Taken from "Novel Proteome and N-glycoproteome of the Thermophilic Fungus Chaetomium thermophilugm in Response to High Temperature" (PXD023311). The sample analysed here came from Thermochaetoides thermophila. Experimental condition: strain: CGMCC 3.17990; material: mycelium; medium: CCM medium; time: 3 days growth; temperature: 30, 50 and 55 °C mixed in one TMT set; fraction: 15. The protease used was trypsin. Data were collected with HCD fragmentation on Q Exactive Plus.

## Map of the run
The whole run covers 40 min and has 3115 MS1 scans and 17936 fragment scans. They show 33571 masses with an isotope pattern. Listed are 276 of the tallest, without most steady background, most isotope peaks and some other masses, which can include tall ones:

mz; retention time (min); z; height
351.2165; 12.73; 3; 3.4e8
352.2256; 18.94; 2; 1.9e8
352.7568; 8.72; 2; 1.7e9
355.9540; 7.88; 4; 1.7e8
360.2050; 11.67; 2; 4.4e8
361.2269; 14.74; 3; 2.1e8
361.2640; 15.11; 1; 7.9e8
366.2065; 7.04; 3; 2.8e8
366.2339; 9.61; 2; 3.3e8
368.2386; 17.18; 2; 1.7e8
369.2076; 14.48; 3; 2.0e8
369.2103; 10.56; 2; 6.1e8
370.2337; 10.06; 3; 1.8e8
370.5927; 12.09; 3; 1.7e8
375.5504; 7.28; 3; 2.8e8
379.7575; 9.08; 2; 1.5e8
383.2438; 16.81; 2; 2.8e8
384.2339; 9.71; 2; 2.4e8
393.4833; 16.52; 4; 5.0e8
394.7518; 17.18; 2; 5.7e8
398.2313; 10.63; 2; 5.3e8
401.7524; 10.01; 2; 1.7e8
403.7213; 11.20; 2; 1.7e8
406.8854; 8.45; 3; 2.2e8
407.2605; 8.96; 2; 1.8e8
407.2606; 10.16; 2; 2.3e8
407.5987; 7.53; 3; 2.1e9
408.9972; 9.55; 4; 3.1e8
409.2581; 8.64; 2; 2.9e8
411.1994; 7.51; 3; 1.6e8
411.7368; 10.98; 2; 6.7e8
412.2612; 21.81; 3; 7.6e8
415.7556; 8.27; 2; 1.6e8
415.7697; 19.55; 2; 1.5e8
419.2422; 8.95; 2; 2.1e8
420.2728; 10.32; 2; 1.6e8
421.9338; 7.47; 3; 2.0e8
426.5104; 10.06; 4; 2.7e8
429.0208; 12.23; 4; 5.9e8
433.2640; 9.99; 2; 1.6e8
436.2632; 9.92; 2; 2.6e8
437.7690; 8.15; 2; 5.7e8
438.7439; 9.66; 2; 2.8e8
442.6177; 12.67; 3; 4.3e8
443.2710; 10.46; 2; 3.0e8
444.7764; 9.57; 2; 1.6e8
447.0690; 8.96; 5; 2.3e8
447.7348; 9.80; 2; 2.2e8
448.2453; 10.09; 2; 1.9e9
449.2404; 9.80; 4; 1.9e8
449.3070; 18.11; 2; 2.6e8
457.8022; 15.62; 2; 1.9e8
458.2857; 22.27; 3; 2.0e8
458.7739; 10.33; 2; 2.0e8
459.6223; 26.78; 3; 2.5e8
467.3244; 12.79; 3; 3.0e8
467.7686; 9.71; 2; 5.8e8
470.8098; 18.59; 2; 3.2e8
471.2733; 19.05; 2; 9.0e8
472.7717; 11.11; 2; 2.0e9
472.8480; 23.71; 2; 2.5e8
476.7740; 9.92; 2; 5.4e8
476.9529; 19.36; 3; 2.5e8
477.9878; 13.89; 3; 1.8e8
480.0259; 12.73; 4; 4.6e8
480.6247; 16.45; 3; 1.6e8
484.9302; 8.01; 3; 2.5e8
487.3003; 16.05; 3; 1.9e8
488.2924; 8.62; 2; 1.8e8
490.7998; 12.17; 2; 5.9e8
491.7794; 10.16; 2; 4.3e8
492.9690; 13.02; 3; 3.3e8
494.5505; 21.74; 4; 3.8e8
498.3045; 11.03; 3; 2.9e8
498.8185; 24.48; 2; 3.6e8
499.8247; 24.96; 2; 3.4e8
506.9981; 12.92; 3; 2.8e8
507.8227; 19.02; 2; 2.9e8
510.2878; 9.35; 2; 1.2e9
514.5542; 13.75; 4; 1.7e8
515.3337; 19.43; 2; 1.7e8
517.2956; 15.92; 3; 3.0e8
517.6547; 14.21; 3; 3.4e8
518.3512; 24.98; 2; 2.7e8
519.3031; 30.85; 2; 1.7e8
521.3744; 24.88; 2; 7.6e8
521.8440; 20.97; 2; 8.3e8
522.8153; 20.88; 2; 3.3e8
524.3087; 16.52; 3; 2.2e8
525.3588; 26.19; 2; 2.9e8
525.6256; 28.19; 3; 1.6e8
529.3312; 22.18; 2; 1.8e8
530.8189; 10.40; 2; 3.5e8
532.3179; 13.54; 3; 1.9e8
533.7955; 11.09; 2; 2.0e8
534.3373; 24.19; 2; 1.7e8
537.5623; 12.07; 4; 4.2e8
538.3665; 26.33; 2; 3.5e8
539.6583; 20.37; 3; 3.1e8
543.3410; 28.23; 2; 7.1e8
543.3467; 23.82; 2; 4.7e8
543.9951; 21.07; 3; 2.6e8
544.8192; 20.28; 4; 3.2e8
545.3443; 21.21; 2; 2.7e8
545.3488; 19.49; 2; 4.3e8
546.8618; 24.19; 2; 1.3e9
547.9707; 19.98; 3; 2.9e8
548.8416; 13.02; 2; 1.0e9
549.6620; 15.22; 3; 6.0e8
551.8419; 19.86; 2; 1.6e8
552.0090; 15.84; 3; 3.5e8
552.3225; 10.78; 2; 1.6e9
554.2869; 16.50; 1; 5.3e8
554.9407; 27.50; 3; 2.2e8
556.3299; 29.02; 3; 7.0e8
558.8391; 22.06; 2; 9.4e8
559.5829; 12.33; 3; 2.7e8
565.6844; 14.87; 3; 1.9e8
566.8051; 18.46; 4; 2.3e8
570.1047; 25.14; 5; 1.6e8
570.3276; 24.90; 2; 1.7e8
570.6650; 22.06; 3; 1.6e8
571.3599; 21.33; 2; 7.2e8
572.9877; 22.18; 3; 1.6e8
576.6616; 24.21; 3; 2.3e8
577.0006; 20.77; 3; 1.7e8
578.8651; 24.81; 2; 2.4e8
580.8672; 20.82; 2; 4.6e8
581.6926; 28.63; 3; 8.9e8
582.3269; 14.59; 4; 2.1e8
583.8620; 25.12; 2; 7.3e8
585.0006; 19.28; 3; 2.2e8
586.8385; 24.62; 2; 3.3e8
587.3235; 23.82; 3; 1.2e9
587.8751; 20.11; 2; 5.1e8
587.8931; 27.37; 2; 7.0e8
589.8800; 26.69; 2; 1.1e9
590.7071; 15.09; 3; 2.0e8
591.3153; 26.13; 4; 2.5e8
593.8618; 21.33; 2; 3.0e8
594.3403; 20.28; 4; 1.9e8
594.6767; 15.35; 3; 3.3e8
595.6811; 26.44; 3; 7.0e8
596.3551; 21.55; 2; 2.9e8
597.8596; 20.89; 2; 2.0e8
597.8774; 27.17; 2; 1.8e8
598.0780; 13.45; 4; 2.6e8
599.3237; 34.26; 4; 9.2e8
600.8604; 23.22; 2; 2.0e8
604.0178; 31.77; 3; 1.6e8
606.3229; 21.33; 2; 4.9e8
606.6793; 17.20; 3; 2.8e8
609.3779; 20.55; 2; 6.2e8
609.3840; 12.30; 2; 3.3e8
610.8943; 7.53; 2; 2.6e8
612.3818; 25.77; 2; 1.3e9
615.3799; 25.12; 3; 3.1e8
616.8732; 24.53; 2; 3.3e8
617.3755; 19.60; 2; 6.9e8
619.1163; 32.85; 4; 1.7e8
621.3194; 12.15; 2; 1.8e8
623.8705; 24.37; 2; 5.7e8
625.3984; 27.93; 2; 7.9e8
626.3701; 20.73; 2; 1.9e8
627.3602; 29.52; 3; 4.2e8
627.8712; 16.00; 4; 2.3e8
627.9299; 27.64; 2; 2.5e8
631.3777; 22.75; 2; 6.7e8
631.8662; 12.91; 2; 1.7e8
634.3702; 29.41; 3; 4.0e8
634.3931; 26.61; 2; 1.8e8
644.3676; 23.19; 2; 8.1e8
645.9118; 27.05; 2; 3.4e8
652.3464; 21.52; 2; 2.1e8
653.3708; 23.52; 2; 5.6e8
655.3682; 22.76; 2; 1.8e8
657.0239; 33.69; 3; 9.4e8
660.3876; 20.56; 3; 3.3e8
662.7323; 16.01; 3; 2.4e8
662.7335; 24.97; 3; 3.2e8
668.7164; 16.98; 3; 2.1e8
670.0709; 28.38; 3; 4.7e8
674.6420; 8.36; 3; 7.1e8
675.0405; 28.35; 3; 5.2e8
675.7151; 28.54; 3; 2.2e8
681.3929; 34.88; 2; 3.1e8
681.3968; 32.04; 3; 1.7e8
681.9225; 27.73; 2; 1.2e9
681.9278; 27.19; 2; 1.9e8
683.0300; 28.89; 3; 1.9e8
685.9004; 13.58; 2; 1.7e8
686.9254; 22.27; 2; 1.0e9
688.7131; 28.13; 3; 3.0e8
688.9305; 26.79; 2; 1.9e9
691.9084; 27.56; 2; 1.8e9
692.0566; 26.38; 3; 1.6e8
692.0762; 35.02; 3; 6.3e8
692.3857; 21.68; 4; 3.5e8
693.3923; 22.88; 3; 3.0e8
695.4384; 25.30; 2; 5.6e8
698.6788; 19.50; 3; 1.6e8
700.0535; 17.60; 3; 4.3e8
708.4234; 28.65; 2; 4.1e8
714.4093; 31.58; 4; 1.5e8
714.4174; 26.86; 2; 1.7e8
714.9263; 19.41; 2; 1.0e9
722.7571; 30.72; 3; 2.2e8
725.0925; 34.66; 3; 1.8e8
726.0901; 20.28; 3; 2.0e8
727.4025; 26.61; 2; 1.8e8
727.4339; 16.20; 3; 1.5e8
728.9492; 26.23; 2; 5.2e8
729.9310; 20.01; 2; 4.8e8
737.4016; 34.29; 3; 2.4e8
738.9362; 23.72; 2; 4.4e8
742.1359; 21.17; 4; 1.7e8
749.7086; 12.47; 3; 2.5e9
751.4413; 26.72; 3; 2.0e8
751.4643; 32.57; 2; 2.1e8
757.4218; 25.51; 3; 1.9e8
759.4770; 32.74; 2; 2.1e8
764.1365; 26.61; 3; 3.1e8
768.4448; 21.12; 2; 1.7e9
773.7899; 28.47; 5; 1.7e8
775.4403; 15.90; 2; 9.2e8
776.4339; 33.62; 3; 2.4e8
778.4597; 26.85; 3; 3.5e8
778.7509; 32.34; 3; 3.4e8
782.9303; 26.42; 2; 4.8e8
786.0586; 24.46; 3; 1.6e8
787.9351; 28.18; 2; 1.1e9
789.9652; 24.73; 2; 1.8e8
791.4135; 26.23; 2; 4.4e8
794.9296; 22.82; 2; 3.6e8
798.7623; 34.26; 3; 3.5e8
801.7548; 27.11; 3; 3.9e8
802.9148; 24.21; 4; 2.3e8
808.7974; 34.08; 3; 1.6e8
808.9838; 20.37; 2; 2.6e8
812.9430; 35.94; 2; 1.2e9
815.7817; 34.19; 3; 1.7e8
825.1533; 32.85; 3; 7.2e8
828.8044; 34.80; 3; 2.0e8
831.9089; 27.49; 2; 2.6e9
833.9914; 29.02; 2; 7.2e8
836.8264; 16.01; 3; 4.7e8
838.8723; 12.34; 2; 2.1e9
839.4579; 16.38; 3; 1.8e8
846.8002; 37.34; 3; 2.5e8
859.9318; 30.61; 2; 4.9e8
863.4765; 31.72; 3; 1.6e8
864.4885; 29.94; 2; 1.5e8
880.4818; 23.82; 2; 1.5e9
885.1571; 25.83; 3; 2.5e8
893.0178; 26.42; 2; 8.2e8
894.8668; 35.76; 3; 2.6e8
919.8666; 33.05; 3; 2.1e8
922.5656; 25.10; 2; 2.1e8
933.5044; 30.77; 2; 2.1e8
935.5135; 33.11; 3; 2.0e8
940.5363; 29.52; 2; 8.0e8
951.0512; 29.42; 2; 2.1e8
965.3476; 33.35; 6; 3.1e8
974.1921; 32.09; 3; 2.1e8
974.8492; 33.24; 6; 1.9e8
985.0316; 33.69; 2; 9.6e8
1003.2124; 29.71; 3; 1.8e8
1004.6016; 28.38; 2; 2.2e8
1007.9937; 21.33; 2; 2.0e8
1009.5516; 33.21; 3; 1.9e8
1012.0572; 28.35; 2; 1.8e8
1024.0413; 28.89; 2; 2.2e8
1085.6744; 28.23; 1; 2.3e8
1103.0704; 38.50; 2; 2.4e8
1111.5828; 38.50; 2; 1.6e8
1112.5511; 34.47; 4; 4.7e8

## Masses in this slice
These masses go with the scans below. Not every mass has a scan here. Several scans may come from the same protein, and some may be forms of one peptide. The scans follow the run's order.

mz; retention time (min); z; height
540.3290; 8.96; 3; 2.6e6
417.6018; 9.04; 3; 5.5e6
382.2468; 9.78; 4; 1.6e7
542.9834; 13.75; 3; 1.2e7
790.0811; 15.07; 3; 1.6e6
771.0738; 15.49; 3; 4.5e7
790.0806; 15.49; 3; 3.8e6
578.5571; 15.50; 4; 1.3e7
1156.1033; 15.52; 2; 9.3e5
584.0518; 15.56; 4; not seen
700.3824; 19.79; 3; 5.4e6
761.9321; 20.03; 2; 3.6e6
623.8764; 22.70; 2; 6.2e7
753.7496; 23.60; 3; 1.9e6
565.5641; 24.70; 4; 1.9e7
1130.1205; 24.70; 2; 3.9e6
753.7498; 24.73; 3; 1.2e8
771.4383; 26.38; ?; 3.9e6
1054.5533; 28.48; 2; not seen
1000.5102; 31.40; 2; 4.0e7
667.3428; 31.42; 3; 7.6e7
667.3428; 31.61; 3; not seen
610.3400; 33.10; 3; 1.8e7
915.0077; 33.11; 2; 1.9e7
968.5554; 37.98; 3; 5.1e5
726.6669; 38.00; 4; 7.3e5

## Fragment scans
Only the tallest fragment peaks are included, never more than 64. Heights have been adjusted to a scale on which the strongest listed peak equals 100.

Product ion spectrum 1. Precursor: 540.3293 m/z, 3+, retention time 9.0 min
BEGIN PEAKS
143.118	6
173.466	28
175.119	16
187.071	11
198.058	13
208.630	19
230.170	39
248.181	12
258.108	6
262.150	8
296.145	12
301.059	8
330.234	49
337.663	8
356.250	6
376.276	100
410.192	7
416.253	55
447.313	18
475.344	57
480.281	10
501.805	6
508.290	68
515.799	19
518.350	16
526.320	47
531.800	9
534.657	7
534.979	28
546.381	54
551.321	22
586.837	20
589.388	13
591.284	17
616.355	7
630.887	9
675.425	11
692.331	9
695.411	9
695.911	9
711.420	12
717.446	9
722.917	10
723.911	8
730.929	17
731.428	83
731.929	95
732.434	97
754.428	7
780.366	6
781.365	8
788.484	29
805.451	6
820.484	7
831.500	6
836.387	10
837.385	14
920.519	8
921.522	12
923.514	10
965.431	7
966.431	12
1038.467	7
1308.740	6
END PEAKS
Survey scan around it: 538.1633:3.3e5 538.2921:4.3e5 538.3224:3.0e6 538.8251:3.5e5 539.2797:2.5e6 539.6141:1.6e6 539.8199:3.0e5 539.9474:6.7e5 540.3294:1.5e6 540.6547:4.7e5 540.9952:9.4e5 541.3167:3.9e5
Assignments: y1 376.276, y2 447.313, y3 518.350, y4 589.388, y6 717.446, y7 788.484, y9^2 630.887, b3 831.500, b3^2 416.253, b5^2 480.281, b6^2 515.799, b7^2 551.321, b8^2 586.837, p-NH3^3 534.657, tag ion 230.170
Peptide call: [TMT6plex]-EK[TMT6plex]DAGAAAAK[TMT6plex] [99%]

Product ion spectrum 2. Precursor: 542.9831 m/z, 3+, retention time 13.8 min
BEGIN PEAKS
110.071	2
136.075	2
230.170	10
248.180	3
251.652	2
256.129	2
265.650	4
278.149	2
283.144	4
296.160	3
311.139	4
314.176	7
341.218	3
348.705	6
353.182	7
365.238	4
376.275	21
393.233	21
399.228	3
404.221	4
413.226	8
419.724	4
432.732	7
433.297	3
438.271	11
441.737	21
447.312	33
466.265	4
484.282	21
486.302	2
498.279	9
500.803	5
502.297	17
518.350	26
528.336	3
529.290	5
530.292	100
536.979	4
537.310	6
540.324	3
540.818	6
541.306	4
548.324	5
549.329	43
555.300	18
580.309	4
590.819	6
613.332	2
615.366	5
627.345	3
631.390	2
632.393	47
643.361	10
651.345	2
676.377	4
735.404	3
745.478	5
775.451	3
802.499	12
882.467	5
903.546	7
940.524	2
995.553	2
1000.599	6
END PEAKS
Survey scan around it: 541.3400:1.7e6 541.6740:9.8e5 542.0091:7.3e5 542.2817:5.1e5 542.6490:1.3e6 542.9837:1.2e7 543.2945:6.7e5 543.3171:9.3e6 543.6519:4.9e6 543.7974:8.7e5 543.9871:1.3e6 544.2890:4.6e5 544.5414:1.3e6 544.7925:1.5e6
Assignments: y1 376.275, y2 447.312, y3 518.350, y4 632.393, y5 745.478, y6 802.499, y7 903.546, y8 1000.599, y8^2 500.803, y9^2 549.329, b1 393.233, b2 530.292, b2^2 265.650, b3 627.345, b3^2 314.176, b5^2 413.226, b6 882.467, b6^2 441.737, b7 995.553, b7^2 498.279, b8^2 555.300, b9^2 590.819, y4-NH3 615.366, y9-H2O^2 540.324, y9-NH3^2 540.818, b5-H2O^2 404.221, b6-H2O^2 432.732, a1 365.238, a2 502.297, p-H2O^3 536.979, p-NH3^3 537.310, int(PTG) 256.129, int(PPT-H2O) 278.149, int(PPT) 296.160, int(PPTG) 353.182, int(PPTGI) 466.265, int(PPTGIN) 580.309, immonium H 110.071, immonium Y 136.075, tag ion 230.170
Peptide call: [TMT6plex]-YHPPTGINAAK[TMT6plex] [99%]

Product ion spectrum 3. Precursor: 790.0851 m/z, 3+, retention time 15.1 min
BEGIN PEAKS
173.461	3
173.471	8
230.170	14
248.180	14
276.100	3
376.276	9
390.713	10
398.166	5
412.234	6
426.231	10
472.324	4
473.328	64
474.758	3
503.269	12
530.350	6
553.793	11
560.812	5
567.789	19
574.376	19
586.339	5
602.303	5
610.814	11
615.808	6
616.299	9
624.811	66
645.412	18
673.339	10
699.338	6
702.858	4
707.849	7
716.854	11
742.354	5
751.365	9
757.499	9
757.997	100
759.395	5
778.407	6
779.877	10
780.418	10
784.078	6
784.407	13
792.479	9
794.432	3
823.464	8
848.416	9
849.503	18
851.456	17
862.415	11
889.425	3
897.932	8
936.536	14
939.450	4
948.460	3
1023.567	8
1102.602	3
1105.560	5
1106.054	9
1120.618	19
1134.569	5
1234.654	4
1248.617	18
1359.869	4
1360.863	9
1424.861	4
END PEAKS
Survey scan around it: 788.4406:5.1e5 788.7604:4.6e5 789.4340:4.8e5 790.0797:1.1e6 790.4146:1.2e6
Assignments: y1 376.276, y2 473.328, y3 574.376, y4 645.412, y5 792.479, y6 849.503, y7 936.536, y8 1023.567, y9 1120.618, y9^2 560.812, y10 1234.654, y13^2 759.395, b3 586.339, b4 780.418, b4^2 390.713, b5 851.456, b5^2 426.231, b6^2 474.758, b7^2 503.269, b8 1134.569, b8^2 567.789, b9 1248.617, b9^2 624.811, b10^2 673.339, b11^2 716.854, b14^2 862.415, b15^2 897.932, b16^2 948.460, y9-H2O 1102.602, b9-H2O^2 615.808, b9-NH3^2 616.299, b11-H2O^2 707.849, b12-H2O^2 751.365, b13-H2O^2 779.877, b15-NH3^2 889.425, b16-H2O^2 939.450, a5 823.464, p-H2O^3 784.078, p-NH3^3 784.407, int(PGEN) 398.166, tag ion 230.170
Peptide call: [TMT6plex]-DIQH[Carbamidomethyl]APGENPSSGFATPK[TMT6plex] [90%]

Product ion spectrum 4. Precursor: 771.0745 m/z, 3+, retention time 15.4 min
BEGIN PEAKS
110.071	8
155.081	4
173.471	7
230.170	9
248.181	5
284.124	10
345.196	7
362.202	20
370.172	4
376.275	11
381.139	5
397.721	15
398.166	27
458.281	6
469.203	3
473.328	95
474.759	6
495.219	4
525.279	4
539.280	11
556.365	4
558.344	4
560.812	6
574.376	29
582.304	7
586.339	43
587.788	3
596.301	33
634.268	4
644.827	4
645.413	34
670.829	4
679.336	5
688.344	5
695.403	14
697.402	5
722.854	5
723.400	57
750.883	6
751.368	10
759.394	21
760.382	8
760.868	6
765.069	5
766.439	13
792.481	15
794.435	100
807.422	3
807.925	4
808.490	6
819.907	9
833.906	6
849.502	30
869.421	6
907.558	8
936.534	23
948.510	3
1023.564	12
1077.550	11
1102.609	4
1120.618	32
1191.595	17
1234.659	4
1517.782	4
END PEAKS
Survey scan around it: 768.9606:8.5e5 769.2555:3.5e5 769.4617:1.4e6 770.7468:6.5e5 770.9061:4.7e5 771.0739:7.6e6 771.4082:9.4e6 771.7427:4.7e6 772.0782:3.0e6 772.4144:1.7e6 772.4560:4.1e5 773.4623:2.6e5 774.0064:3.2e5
Against scan 3, this peptide measures about 57.03 Da lighter. Shared peaks include that scan's y5, y6, y7, y8, y9, y9^2, y10 and y13^2. Shifted by that mass, divided by the ion's charge: scan 3's b4 to 723.400, b4^2 to 362.202, b5 to 794.435, b5^2 to 397.721, b7^2 to 474.759.
Assignments: y1 376.275, y2 473.328, y3 574.376, y4 645.413, y5 792.481, y6 849.502, y7 936.534, y8 1023.564, y9 1120.618, y9^2 560.812, y10 1234.659, y13 1517.782, y13^2 759.394, b1 345.196, b2 458.281, b3 586.339, b4 723.400, b4^2 362.202, b5 794.435, b5^2 397.721, b7 948.510, b7^2 474.759, b8 1077.550, b8^2 539.280, b9 1191.595, b9^2 596.301, b10^2 644.827, b11^2 688.344, b14^2 833.906, b15^2 869.421, y3-H2O 556.365, y9-H2O 1102.609, y13-NH3^2 750.883, b9-NH3^2 587.788, b11-H2O^2 679.336, b12-H2O^2 722.854, b13-H2O^2 751.368, a3 558.344, a4 695.403, a5 766.439, p-H2O^3 765.069, int(PG) 155.081, int(PGE) 284.124, int(PGEN) 398.166, int(PGENP) 495.219, immonium H 110.071, tag ion 230.170
Peptide call: [TMT6plex]-DIQHAPGENPSSGFATPK[TMT6plex] [99%]

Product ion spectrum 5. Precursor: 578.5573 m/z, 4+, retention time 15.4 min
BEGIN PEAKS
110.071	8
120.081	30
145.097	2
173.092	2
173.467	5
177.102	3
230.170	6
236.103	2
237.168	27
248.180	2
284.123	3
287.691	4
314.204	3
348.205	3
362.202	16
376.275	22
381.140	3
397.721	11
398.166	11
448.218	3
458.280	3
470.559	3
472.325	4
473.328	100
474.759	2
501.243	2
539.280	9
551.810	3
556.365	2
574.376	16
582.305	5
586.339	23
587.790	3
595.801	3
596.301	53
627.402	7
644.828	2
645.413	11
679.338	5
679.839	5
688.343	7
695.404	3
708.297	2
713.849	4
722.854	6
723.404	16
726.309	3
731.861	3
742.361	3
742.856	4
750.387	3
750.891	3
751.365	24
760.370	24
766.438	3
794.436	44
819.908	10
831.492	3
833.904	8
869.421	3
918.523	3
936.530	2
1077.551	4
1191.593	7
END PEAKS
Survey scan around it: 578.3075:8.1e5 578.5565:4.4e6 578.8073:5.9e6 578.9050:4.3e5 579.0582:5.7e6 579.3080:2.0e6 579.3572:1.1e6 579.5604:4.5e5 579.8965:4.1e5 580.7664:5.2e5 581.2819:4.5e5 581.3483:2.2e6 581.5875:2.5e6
The same neutral mass as scan 4, in a different charge state and at about the same time. Recurring here: scan 4's b11^2, b14^2, b15^2, y1, y2, y3, y4 and y7.
Assignments: y1 376.275, y2 473.328, y2^2 237.168, y3 574.376, y3^2 287.691, y4 645.413, y7 936.530, b2 458.280, b3 586.339, b4 723.404, b4^2 362.202, b5 794.436, b5^2 397.721, b7^2 474.759, b8 1077.551, b8^2 539.280, b9 1191.593, b9^2 596.301, b10^2 644.828, b11^2 688.343, b12^2 731.861, b13^2 760.370, b14^2 833.904, b15^2 869.421, y3-H2O 556.365, y4-H2O 627.402, y4-H2O^2 314.204, y6-H2O 831.492, y7-H2O 918.523, y9-H2O^2 551.810, y13-H2O^2 750.387, b9-NH3^2 587.790, b11-H2O^2 679.338, b12-H2O^2 722.854, b13-H2O^2 751.365, a4 695.404, a5 766.438, int(AT-CO) 145.097, int(AT) 173.092, int(PGE) 284.123, int(PGEN) 398.166, immonium H 110.071, immonium F 120.081, tag ion 230.170, b11-H2O^2 isotope 679.839, y13-H2O^2 isotope 750.891
Peptide call: [TMT6plex]-DIQHAPGENPSSGFATPK[TMT6plex] [99%]

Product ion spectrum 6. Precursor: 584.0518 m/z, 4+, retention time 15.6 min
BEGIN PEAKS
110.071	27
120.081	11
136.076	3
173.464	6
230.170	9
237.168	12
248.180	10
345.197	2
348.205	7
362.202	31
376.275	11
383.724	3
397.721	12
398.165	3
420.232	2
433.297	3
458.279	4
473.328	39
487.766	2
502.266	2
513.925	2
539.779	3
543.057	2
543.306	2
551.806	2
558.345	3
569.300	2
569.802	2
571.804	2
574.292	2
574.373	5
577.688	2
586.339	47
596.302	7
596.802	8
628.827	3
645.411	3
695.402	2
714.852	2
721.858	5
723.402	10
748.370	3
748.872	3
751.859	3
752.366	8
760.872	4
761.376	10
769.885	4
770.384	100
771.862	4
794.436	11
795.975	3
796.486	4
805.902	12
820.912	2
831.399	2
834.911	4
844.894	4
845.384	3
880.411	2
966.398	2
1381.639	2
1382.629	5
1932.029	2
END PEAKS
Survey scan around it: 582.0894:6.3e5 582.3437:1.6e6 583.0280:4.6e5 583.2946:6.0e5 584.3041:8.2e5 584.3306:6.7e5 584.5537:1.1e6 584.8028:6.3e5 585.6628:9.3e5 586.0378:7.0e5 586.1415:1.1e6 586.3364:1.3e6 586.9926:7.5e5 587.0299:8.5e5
Assignments: none made
Peptide call: unknown

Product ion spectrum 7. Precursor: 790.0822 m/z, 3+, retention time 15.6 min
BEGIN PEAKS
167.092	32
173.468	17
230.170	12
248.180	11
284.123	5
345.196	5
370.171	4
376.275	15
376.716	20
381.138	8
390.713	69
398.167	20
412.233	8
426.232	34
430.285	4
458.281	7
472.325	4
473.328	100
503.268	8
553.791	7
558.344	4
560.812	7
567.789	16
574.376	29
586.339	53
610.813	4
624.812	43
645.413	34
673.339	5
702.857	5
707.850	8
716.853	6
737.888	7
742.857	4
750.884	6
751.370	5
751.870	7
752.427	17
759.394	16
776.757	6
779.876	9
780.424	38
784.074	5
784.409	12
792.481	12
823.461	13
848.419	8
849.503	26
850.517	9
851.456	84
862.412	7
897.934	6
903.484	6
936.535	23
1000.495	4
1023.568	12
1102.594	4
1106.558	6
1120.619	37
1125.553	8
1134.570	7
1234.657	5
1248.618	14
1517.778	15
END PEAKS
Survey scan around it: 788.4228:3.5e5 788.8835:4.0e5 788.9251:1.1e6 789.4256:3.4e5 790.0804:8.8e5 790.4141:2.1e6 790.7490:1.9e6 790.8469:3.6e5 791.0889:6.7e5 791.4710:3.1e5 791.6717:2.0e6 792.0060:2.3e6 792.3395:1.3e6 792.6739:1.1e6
Same precursor as scan 3. Recurring here: that scan's y5, y6, y7, y8, y9, y9^2, y10 and y13^2.
Assignments: y1 376.275, y2 473.328, y3 574.376, y4 645.413, y5 792.481, y6 849.503, y7 936.535, y8 1023.568, y9 1120.619, y9^2 560.812, y10 1234.657, y13 1517.778, y13^2 759.394, b1 345.196, b2 458.281, b3 586.339, b4 780.424, b4^2 390.713, b5 851.456, b5^2 426.232, b7^2 503.268, b8 1134.570, b8^2 567.789, b9 1248.618, b9^2 624.812, b10^2 673.339, b11^2 716.853, b14^2 862.412, b15^2 897.934, y13-NH3^2 750.884, b11-H2O^2 707.850, b12-H2O^2 751.370, b13-H2O^2 779.876, a2 430.285, a3 558.344, a4 752.427, a5 823.461, p-H2O^3 784.074, p-NH3^3 784.409, int(PGE) 284.123, int(PGEN) 398.167, tag ion 230.170, b12-H2O^2 isotope 751.870
Peptide call: [TMT6plex]-DIQH[Carbamidomethyl]APGENPSSGFATPK[TMT6plex] [90%]

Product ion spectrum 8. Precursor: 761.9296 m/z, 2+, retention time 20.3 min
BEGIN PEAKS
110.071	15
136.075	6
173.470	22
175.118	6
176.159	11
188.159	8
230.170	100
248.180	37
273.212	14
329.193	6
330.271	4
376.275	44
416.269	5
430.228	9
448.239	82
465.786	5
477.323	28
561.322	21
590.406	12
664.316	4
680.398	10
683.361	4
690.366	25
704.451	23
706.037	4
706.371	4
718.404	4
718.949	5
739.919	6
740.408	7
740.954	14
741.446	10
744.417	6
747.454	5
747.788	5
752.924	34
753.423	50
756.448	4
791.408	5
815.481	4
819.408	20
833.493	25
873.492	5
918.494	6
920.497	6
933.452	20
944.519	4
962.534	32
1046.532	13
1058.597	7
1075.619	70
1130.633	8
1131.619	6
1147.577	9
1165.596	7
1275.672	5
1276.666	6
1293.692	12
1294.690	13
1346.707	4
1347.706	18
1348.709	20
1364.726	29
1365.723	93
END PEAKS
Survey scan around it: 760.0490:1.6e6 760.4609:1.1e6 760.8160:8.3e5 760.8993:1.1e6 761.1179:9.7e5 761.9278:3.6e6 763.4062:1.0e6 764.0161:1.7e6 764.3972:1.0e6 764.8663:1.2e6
Assignments: y1 376.275, y2 477.323, y3 590.406, y4 704.451, y5 833.493, y6 962.534, y7 1075.619, b1 448.239, b2 561.322, b3 690.366, b4 819.408, b5 933.452, b6 1046.532, b7 1147.577, y5-H2O 815.481, y6-H2O 944.519, y7-NH3 1058.597, a4 791.408, p-H2O^2 752.924, p-NH3^2 753.423, tag ion 230.170
Peptide call: [TMT6plex]-W[Dioxidation]LEENLTK[TMT6plex] [90%]

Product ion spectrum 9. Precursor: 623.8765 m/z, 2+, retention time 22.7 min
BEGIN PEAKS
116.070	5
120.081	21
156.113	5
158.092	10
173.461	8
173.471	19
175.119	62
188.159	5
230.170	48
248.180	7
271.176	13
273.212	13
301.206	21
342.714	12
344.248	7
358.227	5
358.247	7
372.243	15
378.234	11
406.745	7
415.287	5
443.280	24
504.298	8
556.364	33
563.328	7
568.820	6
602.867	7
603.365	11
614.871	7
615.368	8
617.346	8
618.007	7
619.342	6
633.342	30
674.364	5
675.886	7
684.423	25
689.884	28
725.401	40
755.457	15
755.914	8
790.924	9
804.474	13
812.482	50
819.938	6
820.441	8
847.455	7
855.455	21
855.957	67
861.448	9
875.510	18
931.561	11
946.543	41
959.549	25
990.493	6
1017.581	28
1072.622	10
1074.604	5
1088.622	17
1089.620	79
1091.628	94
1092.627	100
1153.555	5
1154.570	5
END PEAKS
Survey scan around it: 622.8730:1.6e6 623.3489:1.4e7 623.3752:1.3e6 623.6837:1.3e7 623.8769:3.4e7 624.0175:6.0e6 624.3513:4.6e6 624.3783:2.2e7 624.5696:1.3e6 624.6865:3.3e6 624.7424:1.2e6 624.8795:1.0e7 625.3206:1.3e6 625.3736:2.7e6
Assignments: y1 175.119, y5 563.328, y7 804.474, y8 875.510, y9 946.543, b1 301.206, b2 372.243, b3 443.280, b4 556.364, b5 684.423, b6 755.457, b7 812.482, b8 959.549, y1-NH3 158.092, y2-NH3 271.176, y6-NH3 674.364, a1 273.212, a2 344.248, a3 415.287, p-H2O^2 614.871, p-NH3^2 615.368, immonium F 120.081, tag ion 230.170
Peptide call: [TMT6plex]-AAAIQAGFLR [99%]

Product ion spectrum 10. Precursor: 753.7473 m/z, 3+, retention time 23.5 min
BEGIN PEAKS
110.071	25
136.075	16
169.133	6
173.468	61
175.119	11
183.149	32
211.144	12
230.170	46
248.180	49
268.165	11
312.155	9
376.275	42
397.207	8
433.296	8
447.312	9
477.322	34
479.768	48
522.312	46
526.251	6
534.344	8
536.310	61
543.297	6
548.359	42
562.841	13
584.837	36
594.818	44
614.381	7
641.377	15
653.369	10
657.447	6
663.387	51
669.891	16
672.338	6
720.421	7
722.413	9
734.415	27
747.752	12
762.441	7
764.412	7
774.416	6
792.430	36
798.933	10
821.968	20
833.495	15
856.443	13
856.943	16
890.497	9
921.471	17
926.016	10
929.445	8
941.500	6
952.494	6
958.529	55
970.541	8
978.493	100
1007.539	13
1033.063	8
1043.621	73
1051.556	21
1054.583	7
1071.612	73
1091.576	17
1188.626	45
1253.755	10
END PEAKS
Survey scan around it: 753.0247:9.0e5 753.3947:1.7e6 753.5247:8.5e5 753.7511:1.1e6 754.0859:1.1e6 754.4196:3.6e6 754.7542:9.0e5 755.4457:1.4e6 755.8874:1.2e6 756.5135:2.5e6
Assignments: y1 376.275, y2 477.322, y3 548.359, y4 663.387, y5 792.430, y6 921.471, y7 978.493, y8 1091.576, y9 1188.626, y9^2 594.818, b3 614.381, b6 958.529, b6^2 479.768, b7 1071.612, b7^2 536.310, b8^2 584.837, b9^2 641.377, b10^2 669.891, b11^2 734.415, b12^2 798.933, b13^2 856.443, y5-H2O 774.416, b6-NH3 941.500, b7-NH3 1054.583, a7 1043.621, p-H2O^3 747.752, int(IP-CO) 183.149, int(IP) 211.144, int(GIP) 268.165, int(PIGE) 397.207, int(PIGEE) 526.251, tag ion 230.170, b13^2 isotope 856.943
Peptide call: [TMT6plex]-RVEWTGIPIGEEDATK[TMT6plex] [99%]

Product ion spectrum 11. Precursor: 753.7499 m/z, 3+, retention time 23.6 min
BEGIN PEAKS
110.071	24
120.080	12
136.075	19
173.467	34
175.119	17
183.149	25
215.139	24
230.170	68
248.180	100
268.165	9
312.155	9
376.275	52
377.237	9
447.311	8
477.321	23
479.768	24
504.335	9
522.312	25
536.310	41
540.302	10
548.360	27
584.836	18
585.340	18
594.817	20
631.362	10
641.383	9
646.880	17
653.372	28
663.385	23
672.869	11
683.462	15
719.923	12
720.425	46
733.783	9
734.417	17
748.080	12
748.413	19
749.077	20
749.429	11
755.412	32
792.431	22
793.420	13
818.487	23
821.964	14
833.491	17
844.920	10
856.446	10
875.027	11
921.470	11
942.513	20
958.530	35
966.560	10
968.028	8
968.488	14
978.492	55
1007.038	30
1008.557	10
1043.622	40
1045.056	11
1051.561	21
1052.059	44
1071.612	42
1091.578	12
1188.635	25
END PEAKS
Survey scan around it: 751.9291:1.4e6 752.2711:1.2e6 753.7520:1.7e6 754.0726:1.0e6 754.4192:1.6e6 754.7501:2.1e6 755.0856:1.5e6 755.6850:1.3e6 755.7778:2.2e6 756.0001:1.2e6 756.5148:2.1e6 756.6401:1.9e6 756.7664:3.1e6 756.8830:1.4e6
The same precursor as scan 10 and at about the same time. Shared peaks include scan 10's y3, y4, y5, y6, y7, y8, y9 and y9^2.
Assignments: y1 376.275, y2 477.321, y3 548.360, y4 663.385, y5 792.431, y6 921.470, y7 978.492, y8 1091.578, y9 1188.635, y9^2 594.817, b6 958.530, b6^2 479.768, b7 1071.612, b7^2 536.310, b8^2 584.836, b9^2 641.383, b11^2 734.417, b13^2 856.446, a7 1043.622, p-NH3^3 748.080, int(GIP) 268.165, tag ion 230.170, b8^2 isotope 585.340, p-NH3^3 isotope 748.413
Peptide call: [TMT6plex]-RVEWTGIPIGEEDATK[TMT6plex] [99%]

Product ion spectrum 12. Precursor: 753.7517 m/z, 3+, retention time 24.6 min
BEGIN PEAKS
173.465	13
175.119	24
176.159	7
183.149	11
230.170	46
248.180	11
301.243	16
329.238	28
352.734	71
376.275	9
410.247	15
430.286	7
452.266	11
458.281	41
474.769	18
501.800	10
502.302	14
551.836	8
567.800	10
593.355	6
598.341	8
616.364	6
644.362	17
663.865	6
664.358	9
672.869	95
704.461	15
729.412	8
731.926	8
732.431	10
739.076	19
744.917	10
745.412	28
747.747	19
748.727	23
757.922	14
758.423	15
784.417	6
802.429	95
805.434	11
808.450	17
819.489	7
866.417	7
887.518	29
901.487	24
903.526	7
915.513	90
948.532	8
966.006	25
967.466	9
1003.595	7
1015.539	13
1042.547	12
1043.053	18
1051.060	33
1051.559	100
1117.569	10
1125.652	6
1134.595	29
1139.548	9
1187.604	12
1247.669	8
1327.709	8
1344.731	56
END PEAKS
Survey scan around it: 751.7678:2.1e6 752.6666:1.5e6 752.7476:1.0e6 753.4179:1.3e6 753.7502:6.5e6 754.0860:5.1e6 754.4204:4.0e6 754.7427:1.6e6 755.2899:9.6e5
Assignments: y1 175.119, y4 704.461, y4^2 352.734, y5 819.489, y5^2 410.247, y6 948.532, y6^2 474.769, y8 1134.595, y8^2 567.800, y9 1247.669, y10 1344.731, y10^2 672.869, y11^2 729.412, y12^2 757.922, y13^2 808.450, y14^2 901.487, y15^2 966.006, b1 329.238, b2 458.281, b3 644.362, b4 745.412, b5 802.429, b6 915.513, b8 1125.652, y8-NH3 1117.569, y10-NH3 1327.709, y10-H2O^2 663.865, y10-NH3^2 664.358, b5-H2O 784.417, a1 301.243, a2 430.286, a3 616.364, a6 887.518, p-H2O^3 747.747, tag ion 230.170, y12^2 isotope 758.423
Peptide call: [TMT6plex]-VEWTGIPIGEEDATK[TMT6plex]R [99%]

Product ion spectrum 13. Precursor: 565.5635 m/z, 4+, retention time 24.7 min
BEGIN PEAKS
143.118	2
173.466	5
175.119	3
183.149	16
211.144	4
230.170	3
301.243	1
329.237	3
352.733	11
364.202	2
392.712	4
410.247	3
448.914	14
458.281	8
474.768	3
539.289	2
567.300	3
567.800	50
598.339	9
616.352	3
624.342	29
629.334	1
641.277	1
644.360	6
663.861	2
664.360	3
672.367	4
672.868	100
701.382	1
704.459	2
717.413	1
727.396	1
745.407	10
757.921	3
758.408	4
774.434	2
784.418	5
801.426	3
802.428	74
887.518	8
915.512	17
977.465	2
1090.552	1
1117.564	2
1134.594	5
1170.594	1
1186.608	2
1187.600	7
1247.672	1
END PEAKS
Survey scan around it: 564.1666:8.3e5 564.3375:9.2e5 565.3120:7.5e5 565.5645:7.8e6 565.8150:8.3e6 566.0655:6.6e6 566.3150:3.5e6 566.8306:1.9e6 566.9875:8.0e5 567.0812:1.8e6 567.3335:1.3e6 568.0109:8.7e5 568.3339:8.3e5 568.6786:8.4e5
The same neutral mass as scan 12, at another charge and at about the same time. Recurring here: scan 12's y4^2, y5^2, y6^2, y8, y8^2, y9, y10^2 and y12^2.
Assignments: y1 175.119, y4 704.459, y4^2 352.733, y5^2 410.247, y6^2 474.768, y7^2 539.289, y8 1134.594, y8^2 567.800, y9 1247.672, y9^2 624.342, y10^2 672.868, y10^3 448.914, y12^2 757.921, b1 329.237, b2 458.281, b3 644.360, b4 745.407, b5 802.428, b6 915.512, y8-NH3 1117.564, y10-H2O^2 663.861, y10-NH3^2 664.360, b4-H2O 727.396, b5-H2O 784.418, a1 301.243, a4 717.413, a5 774.434, a6 887.518, int(IP-CO) 183.149, int(IP) 211.144, int(PIGEED) 641.277, tag ion 230.170
Peptide call: [TMT6plex]-VEWTGIPIGEEDATK[TMT6plex]R [99%]

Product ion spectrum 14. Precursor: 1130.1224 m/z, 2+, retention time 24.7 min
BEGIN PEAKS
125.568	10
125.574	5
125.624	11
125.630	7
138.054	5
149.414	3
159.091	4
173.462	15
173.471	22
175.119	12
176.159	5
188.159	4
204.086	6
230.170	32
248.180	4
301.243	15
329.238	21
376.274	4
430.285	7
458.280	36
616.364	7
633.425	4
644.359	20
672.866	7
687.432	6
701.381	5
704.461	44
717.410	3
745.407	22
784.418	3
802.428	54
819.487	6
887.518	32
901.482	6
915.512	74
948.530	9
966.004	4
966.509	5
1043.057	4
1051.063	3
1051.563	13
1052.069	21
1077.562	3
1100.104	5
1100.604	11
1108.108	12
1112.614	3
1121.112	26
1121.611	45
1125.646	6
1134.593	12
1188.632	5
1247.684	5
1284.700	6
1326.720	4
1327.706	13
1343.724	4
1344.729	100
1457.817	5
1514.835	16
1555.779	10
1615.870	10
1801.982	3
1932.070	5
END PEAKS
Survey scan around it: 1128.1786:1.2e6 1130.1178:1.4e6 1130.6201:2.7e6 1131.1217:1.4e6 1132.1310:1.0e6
The same neutral mass as scan 12, in a different charge state and at about the same time. Shared peaks include scan 12's y5, y6, y8, y9, y10, y10^2, y14^2 and y15^2.
Assignments: y1 175.119, y3 633.425, y4 704.461, y5 819.487, y6 948.530, y7 1077.562, y8 1134.593, y9 1247.684, y10 1344.729, y10^2 672.866, y11 1457.817, y12 1514.835, y13 1615.870, y14^2 901.482, y15^2 966.004, b1 329.238, b2 458.280, b3 644.359, b4 745.407, b5 802.428, b6 915.512, b8 1125.646, b12 1555.779, b15^2 1043.057, y4-NH3 687.432, y10-H2O 1326.720, y10-NH3 1327.706, b5-H2O 784.418, a1 301.243, a2 430.285, a3 616.364, a4 717.410, a6 887.518, p-H2O^2 1121.112, p-NH3^2 1121.611, immonium W 159.091, tag ion 230.170, y15^2 isotope 966.509
Peptide call: [TMT6plex]-VEWTGIPIGEEDATK[TMT6plex]R [99%]

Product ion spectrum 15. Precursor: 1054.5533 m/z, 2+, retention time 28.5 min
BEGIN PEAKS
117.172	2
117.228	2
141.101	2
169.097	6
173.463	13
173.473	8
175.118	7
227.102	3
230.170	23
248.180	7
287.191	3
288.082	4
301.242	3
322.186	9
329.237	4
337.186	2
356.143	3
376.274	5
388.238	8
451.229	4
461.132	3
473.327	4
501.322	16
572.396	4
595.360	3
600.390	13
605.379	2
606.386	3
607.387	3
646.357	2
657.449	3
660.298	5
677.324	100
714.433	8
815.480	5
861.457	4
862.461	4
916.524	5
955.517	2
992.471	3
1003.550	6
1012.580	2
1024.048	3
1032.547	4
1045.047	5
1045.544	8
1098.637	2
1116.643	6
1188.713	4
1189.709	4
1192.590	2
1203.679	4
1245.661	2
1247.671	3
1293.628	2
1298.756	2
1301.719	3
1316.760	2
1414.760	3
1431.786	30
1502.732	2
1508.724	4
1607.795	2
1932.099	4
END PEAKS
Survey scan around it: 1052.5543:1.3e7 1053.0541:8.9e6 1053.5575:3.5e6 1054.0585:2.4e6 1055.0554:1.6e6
Assignments: y1 175.118, y2 322.186, y3 451.229, y5 677.324, y8 992.471, y10 1192.590, y11 1293.628, y13 1508.724, y14 1607.795, b1 287.191, b2 388.238, b3 501.322, b4 600.390, b5 714.433, b6 815.480, b7 916.524, b8 1003.550, b9 1116.643, b10 1203.679, b11 1316.760, b12 1431.786, y5-NH3 660.298, b9-H2O 1098.637, b11-H2O 1298.756, b12-NH3 1414.760, a3 473.327, a4 572.396, p-H2O^2 1045.544, int(PE) 227.102, int(PEE) 356.143, tag ion 230.170
Peptide call: [TMT6plex]-GTLVNTTSLSIDPEEFR [99%]

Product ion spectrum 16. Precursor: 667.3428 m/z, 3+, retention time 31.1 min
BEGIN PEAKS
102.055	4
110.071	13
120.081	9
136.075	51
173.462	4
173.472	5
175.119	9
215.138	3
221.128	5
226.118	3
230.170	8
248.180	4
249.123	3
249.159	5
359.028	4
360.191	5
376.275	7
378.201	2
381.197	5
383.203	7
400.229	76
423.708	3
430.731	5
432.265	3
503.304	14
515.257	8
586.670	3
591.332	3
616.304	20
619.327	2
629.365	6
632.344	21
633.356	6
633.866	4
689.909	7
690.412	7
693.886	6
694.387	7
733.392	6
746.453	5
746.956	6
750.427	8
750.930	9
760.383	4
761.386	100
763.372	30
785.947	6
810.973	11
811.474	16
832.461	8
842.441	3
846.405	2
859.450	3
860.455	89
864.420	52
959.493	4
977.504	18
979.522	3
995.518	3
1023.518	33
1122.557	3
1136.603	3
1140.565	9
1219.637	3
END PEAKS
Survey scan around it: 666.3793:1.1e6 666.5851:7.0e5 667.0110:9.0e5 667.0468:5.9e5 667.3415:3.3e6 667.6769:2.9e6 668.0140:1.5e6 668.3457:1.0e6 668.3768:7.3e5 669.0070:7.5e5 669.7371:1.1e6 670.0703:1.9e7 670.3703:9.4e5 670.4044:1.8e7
Assignments: y1 175.119, y3 400.229, y4 515.257, y5 616.304, y6 763.372, y7 864.420, y8 977.504, y9 1140.565, b2 432.265, b3 503.304, b4 632.344, b5 761.386, b6 860.455, b7 1023.518, b8 1136.603, y3-NH3 383.203, y7-H2O 846.405, y7-H2O^2 423.708, y8-H2O 959.493, y9-H2O 1122.557, b6-H2O 842.441, b9-H2O 1219.637, a5 733.392, a6 832.461, a7 995.518, int(LT) 215.138, int(TF-CO) 221.128, int(PQ) 226.118, int(TF) 249.123, int(YLT-H2O) 360.191, int(YLT) 378.201, immonium E 102.055, immonium F 120.081, immonium Y 136.075, tag ion 230.170
Peptide call: [TMT6plex]-TTAEEVYLTFTDPQR [99%]

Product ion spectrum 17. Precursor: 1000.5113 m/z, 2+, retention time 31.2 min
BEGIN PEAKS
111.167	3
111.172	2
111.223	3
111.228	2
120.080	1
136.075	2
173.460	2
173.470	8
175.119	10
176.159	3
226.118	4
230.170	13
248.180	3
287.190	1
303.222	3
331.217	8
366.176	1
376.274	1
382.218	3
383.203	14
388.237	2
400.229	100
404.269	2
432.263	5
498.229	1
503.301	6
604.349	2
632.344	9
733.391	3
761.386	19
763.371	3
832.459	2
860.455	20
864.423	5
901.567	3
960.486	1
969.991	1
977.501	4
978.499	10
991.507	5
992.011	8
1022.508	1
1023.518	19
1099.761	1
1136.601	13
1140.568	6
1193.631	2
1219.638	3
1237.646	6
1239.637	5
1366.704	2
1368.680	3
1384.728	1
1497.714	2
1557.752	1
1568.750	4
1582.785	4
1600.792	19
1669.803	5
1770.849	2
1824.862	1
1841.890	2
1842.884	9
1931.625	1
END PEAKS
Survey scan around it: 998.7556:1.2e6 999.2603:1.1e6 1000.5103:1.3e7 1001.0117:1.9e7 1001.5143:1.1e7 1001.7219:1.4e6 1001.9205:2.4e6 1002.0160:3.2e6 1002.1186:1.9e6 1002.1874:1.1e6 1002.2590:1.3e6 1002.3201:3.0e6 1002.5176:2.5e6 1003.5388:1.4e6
The same neutral mass as scan 16, in a different charge state and at about the same time. The peaks in common include that scan's b7, b8, y1, y3, y6, y7, y8 and y9.
Assignments: y1 175.119, y3 400.229, y6 763.371, y7 864.423, y8 977.501, y9 1140.568, y10 1239.637, y11 1368.680, y12 1497.714, y13 1568.750, y14 1669.803, b1 331.217, b2 432.263, b3 503.301, b4 632.344, b5 761.386, b6 860.455, b7 1023.518, b8 1136.601, b9 1237.646, b10 1384.728, b12 1600.792, y3-H2O 382.218, y3-NH3 383.203, y4-NH3 498.229, b9-H2O 1219.638, b10-H2O 1366.704, b12-H2O 1582.785, a1 303.222, a2 404.269, a4 604.349, a5 733.391, a6 832.459, p-H2O^2 991.507, int(PQ) 226.118, immonium F 120.080, immonium Y 136.075, tag ion 230.170, p-H2O^2 isotope 992.011
Peptide call: [TMT6plex]-TTAEEVYLTFTDPQR [99%]

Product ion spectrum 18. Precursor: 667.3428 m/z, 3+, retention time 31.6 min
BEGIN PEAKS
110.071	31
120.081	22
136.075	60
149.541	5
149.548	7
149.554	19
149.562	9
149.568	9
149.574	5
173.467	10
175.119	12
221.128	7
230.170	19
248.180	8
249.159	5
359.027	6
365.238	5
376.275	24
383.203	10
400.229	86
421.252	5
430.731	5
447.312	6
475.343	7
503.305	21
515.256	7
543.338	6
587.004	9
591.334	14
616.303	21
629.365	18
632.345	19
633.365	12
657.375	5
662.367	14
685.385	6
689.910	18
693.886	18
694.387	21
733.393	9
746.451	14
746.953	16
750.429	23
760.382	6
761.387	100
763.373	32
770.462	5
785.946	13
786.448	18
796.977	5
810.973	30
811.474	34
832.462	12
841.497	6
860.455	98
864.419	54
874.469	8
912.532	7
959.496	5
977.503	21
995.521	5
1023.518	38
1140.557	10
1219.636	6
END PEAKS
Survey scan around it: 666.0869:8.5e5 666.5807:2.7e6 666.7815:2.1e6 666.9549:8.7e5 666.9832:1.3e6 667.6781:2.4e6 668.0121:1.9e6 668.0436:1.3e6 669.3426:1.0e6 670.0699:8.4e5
Same precursor as scan 16. Shared peaks include that scan's y1, y3, y4, y5, y6, y7, y8 and y9.
Assignments: y1 175.119, y3 400.229, y4 515.256, y5 616.303, y6 763.373, y7 864.419, y8 977.503, y9 1140.557, b3 503.305, b4 632.345, b5 761.387, b6 860.455, b7 1023.518, y3-NH3 383.203, y8-H2O 959.496, b9-H2O 1219.636, a5 733.393, a6 832.462, a7 995.521, immonium F 120.081, immonium Y 136.075, tag ion 230.170
Peptide call: [TMT6plex]-TTAEEVYLTFTDPQR [99%]

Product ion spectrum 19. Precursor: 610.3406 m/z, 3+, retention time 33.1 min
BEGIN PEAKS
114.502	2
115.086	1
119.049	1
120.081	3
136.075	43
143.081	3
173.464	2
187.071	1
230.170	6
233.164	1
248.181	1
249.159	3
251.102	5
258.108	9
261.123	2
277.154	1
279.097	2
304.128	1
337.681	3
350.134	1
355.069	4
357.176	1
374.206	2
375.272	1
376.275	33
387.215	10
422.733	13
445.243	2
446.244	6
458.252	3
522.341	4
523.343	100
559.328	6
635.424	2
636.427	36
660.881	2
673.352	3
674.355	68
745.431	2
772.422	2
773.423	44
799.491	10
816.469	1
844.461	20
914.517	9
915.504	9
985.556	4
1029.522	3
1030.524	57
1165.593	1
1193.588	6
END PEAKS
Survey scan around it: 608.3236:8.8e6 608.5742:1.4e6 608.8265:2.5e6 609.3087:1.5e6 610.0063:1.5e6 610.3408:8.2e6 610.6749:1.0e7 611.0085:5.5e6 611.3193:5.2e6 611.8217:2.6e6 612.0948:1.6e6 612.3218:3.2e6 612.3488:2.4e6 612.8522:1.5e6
Assignments: y1 376.275, y2 523.343, y3 636.427, y4 799.491, y5 914.517, y6 985.556, b2 446.244, b3 559.328, b4 674.355, b5 773.423, b6 844.461, b7 915.504, b8 1030.524, b9 1193.588, a5 745.431, a6 816.469, a9 1165.593, int(AA-CO) 115.086, int(AA) 143.081, int(AD) 187.071, int(YL-CO) 249.159, int(DY-CO) 251.102, int(AAD) 258.108, int(YL) 277.154, int(DY) 279.097, int(ADY) 350.134, int(DVAA) 357.176, immonium F 120.081, immonium Y 136.075, tag ion 230.170
Peptide call: [TMT6plex]-SEIDVAADYLFK[TMT6plex] [99%]

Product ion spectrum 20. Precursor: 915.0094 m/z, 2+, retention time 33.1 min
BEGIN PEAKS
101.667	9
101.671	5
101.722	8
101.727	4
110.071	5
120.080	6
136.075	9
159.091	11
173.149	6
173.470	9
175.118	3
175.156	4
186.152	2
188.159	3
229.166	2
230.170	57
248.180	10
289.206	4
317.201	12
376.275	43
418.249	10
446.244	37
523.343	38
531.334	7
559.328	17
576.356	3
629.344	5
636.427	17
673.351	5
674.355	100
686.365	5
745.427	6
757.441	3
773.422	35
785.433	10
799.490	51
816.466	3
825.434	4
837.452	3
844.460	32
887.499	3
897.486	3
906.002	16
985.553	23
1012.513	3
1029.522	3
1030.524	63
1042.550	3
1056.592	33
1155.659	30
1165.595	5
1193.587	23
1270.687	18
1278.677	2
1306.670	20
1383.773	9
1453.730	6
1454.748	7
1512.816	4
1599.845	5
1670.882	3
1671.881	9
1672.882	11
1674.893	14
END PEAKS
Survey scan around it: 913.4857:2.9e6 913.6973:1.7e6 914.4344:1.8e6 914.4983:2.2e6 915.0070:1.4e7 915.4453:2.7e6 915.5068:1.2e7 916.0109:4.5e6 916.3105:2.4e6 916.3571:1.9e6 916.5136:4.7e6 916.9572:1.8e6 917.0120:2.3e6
The same neutral mass as scan 19, in a different charge state and at about the same time. The peaks in common include that scan's b6, b8, b9, y1, y2, y3, y4 and y6.
Assignments: y1 376.275, y2 523.343, y3 636.427, y4 799.490, y6 985.553, y7 1056.592, y8 1155.659, y9 1270.687, y10 1383.773, y11 1512.816, b1 317.201, b2 446.244, b3 559.328, b4 674.355, b5 773.422, b6 844.460, b8 1030.524, b9 1193.587, b10 1306.670, b11 1453.730, b7-H2O 897.486, b8-H2O 1012.513, a1 289.206, a2 418.249, a3 531.334, a5 745.427, a6 816.466, a9 1165.595, a10 1278.677, p-H2O^2 906.002, immonium F 120.080, immonium Y 136.075, tag ion 230.170
Peptide call: [TMT6plex]-SEIDVAADYLFK[TMT6plex] [99%]

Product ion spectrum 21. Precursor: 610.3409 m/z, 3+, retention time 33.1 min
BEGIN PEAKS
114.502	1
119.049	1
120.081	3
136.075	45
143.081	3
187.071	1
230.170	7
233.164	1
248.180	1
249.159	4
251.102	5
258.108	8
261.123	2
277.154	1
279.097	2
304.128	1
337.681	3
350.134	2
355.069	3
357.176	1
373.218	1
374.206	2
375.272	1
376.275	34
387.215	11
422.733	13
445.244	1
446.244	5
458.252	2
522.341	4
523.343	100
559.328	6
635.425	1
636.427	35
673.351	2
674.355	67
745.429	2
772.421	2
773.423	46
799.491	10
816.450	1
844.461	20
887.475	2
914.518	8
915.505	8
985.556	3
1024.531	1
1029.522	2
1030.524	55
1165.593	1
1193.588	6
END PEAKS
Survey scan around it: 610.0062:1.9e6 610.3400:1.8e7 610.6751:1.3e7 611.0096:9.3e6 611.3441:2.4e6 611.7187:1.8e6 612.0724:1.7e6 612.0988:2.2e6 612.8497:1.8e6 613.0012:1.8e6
The same precursor as scan 19 and at about the same time. Shared peaks include that scan's b8, b9, y1, y2, y3, y4, y5 and y6.
Assignments: y1 376.275, y2 523.343, y3 636.427, y4 799.491, y5 914.518, y6 985.556, b2 446.244, b3 559.328, b4 674.355, b5 773.423, b6 844.461, b7 915.505, b8 1030.524, b9 1193.588, a5 745.429, a9 1165.593, int(AA) 143.081, int(AD) 187.071, int(YL-CO) 249.159, int(DY-CO) 251.102, int(AAD) 258.108, int(YL) 277.154, int(DY) 279.097, int(ADY) 350.134, int(DVAA) 357.176, immonium F 120.081, immonium Y 136.075, tag ion 230.170
Peptide call: [TMT6plex]-SEIDVAADYLFK[TMT6plex] [99%]

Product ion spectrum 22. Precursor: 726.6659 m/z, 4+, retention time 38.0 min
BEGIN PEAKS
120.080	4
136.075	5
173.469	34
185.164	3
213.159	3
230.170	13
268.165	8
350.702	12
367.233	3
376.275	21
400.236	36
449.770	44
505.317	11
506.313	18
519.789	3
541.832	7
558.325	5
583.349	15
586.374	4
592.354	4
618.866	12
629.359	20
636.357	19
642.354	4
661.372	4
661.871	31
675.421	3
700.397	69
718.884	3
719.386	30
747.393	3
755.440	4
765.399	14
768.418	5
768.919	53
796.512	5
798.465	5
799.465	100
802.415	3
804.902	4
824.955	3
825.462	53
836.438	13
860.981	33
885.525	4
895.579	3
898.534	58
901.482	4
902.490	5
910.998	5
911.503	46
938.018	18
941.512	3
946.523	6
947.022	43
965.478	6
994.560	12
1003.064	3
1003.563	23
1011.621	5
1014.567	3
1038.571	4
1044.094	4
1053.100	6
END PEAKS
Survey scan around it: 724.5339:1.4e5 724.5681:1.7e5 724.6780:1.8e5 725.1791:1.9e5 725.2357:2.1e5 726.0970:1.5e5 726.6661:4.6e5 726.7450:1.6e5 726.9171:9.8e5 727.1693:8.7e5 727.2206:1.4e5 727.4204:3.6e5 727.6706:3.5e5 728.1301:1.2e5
Assignments: y1 376.275, y2 505.317, y3 636.357, y4 765.399, y5 836.438, y6 965.478, y7^2 661.871, y8^2 719.386, y9^2 768.919, y10^2 825.462, y11^2 860.981, y12^2 911.503, y13^2 947.022, y14^2 1003.563, y15^2 1053.100, b3 558.325, b4 629.359, b5 700.397, b6 799.465, b7 898.534, b8 1011.621, y4-H2O 747.393, y12-H2O^2 902.490, y13-H2O^2 938.018, y14-H2O^2 994.560, y15-H2O^2 1044.094, int(VL-CO) 185.164, int(VL) 213.159, tag ion 230.170
Peptide call: [TMT6plex]-WAAAAVVLATALVDK[TMT6plex]EAEMEK[TMT6plex] [99%]

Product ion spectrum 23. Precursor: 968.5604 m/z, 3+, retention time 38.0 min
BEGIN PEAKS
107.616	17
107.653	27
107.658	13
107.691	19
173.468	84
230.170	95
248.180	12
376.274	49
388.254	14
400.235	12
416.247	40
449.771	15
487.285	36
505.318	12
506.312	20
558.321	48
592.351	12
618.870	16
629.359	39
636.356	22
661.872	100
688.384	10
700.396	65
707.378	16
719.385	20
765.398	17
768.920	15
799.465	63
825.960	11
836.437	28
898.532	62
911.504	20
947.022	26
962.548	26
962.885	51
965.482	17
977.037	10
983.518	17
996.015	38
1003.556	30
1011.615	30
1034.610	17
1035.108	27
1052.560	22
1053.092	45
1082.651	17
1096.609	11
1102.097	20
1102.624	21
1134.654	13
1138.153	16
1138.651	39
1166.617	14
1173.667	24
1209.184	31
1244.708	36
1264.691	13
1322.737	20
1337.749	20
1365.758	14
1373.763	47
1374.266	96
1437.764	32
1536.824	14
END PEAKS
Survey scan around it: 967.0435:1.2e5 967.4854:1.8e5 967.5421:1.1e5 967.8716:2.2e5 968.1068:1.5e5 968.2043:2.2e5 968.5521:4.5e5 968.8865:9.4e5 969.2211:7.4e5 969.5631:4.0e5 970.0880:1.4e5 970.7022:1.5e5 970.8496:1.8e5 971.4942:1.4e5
Same neutral mass as scan 22, at another charge and at about the same time. Shared peaks include that scan's y6, y7^2, y8^2, y9^2, y12^2, y13^2, y14^2 and y15^2.
Assignments: y1 376.274, y2 505.318, y3 636.356, y4 765.398, y5 836.437, y6 965.482, y7 1322.737, y7^2 661.872, y8 1437.764, y8^2 719.385, y9 1536.824, y9^2 768.920, y12^2 911.504, y13^2 947.022, y14^2 1003.556, y15^2 1053.092, y16^2 1102.624, y17^2 1138.153, y18^2 1173.667, y19^2 1209.184, y20^2 1244.708, b1 416.247, b2 487.285, b3 558.321, b4 629.359, b5 700.396, b6 799.465, b7 898.532, b8 1011.615, b9 1082.651, b16^2 1034.610, b18^2 1134.654, b20^2 1264.691, a1 388.254, p-H2O^3 962.548, p-NH3^3 962.885, tag ion 230.170, b16^2 isotope 1035.108, y17^2 isotope 1138.651
Peptide call: [TMT6plex]-WAAAAVVLATALVDK[TMT6plex]EAEMEK[TMT6plex] [90%]

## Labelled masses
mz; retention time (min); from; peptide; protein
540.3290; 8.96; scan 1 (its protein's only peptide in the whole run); [TMT6plex]-EK[TMT6plex]DAGAAAAK[TMT6plex]; HMG box domain-containing protein (G0S6B6) (rests on one peptide)
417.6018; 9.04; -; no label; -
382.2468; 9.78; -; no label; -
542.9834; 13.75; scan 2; [TMT6plex]-YHPPTGINAAK[TMT6plex]; Putative chaperone binding protein (G0S8W2)
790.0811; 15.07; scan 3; [TMT6plex]-DIQH[Carbamidomethyl]APGENPSSGFATPK[TMT6plex]; Putative chaperone binding protein (G0S8W2)
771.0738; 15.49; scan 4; [TMT6plex]-DIQHAPGENPSSGFATPK[TMT6plex]; Putative chaperone binding protein (G0S8W2)
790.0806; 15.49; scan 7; [TMT6plex]-DIQH[Carbamidomethyl]APGENPSSGFATPK[TMT6plex]; Putative chaperone binding protein (G0S8W2)
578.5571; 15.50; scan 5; [TMT6plex]-DIQHAPGENPSSGFATPK[TMT6plex]; Putative chaperone binding protein (G0S8W2)
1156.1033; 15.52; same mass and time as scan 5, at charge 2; [TMT6plex]-DIQHAPGENPSSGFATPK[TMT6plex]; Putative chaperone binding protein (G0S8W2)
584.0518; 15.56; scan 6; no label; -
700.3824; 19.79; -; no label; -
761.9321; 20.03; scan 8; [TMT6plex]-W[Dioxidation]LEENLTK[TMT6plex]; Putative chaperone binding protein (G0S8W2)
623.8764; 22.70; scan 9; [TMT6plex]-AAAIQAGFLR; Uncharacterized protein (G0S1V7)
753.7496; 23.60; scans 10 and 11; [TMT6plex]-RVEWTGIPIGEEDATK[TMT6plex]; Putative chaperone binding protein (G0S8W2)
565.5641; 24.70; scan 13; [TMT6plex]-VEWTGIPIGEEDATK[TMT6plex]R; Putative chaperone binding protein (G0S8W2)
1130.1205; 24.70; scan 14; [TMT6plex]-VEWTGIPIGEEDATK[TMT6plex]R; Putative chaperone binding protein (G0S8W2)
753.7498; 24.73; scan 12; [TMT6plex]-VEWTGIPIGEEDATK[TMT6plex]R; Putative chaperone binding protein (G0S8W2)
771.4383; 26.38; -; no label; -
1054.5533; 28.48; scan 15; [TMT6plex]-GTLVNTTSLSIDPEEFR; Putative chaperone binding protein (G0S8W2)
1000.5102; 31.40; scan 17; [TMT6plex]-TTAEEVYLTFTDPQR; Putative chaperone binding protein (G0S8W2)
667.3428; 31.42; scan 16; [TMT6plex]-TTAEEVYLTFTDPQR; Putative chaperone binding protein (G0S8W2)
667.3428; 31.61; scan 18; [TMT6plex]-TTAEEVYLTFTDPQR; Putative chaperone binding protein (G0S8W2)
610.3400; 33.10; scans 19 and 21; [TMT6plex]-SEIDVAADYLFK[TMT6plex]; Uncharacterized protein (G0S1V7)
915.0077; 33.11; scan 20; [TMT6plex]-SEIDVAADYLFK[TMT6plex]; Uncharacterized protein (G0S1V7)
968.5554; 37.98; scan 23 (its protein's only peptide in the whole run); [TMT6plex]-WAAAAVVLATALVDK[TMT6plex]EAEMEK[TMT6plex]; Uncharacterized protein (G0S2C7) (rests on one peptide)
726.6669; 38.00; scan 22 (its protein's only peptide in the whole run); [TMT6plex]-WAAAAVVLATALVDK[TMT6plex]EAEMEK[TMT6plex]; Uncharacterized protein (G0S2C7) (rests on one peptide)

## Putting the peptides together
- Scans 2, 3, 4, 5, 7, 8, 10, 11, 12, 13, 14, 15, 16, 17 and 18: 7 peptides of Putative chaperone binding protein (CTHT_0043630, G0S8W2, Chaetomium thermophilum). These scans cover residues 23-30, 147-175, 190-221 and 295-311 of its 654 residues.
- Scans 9, 19, 20 and 21: 2 peptides of Uncharacterized protein (CTHT_0014990, G0S1V7, Chaetomium thermophilum). These scans cover residues 315-326 and 370-379 of its 773 residues.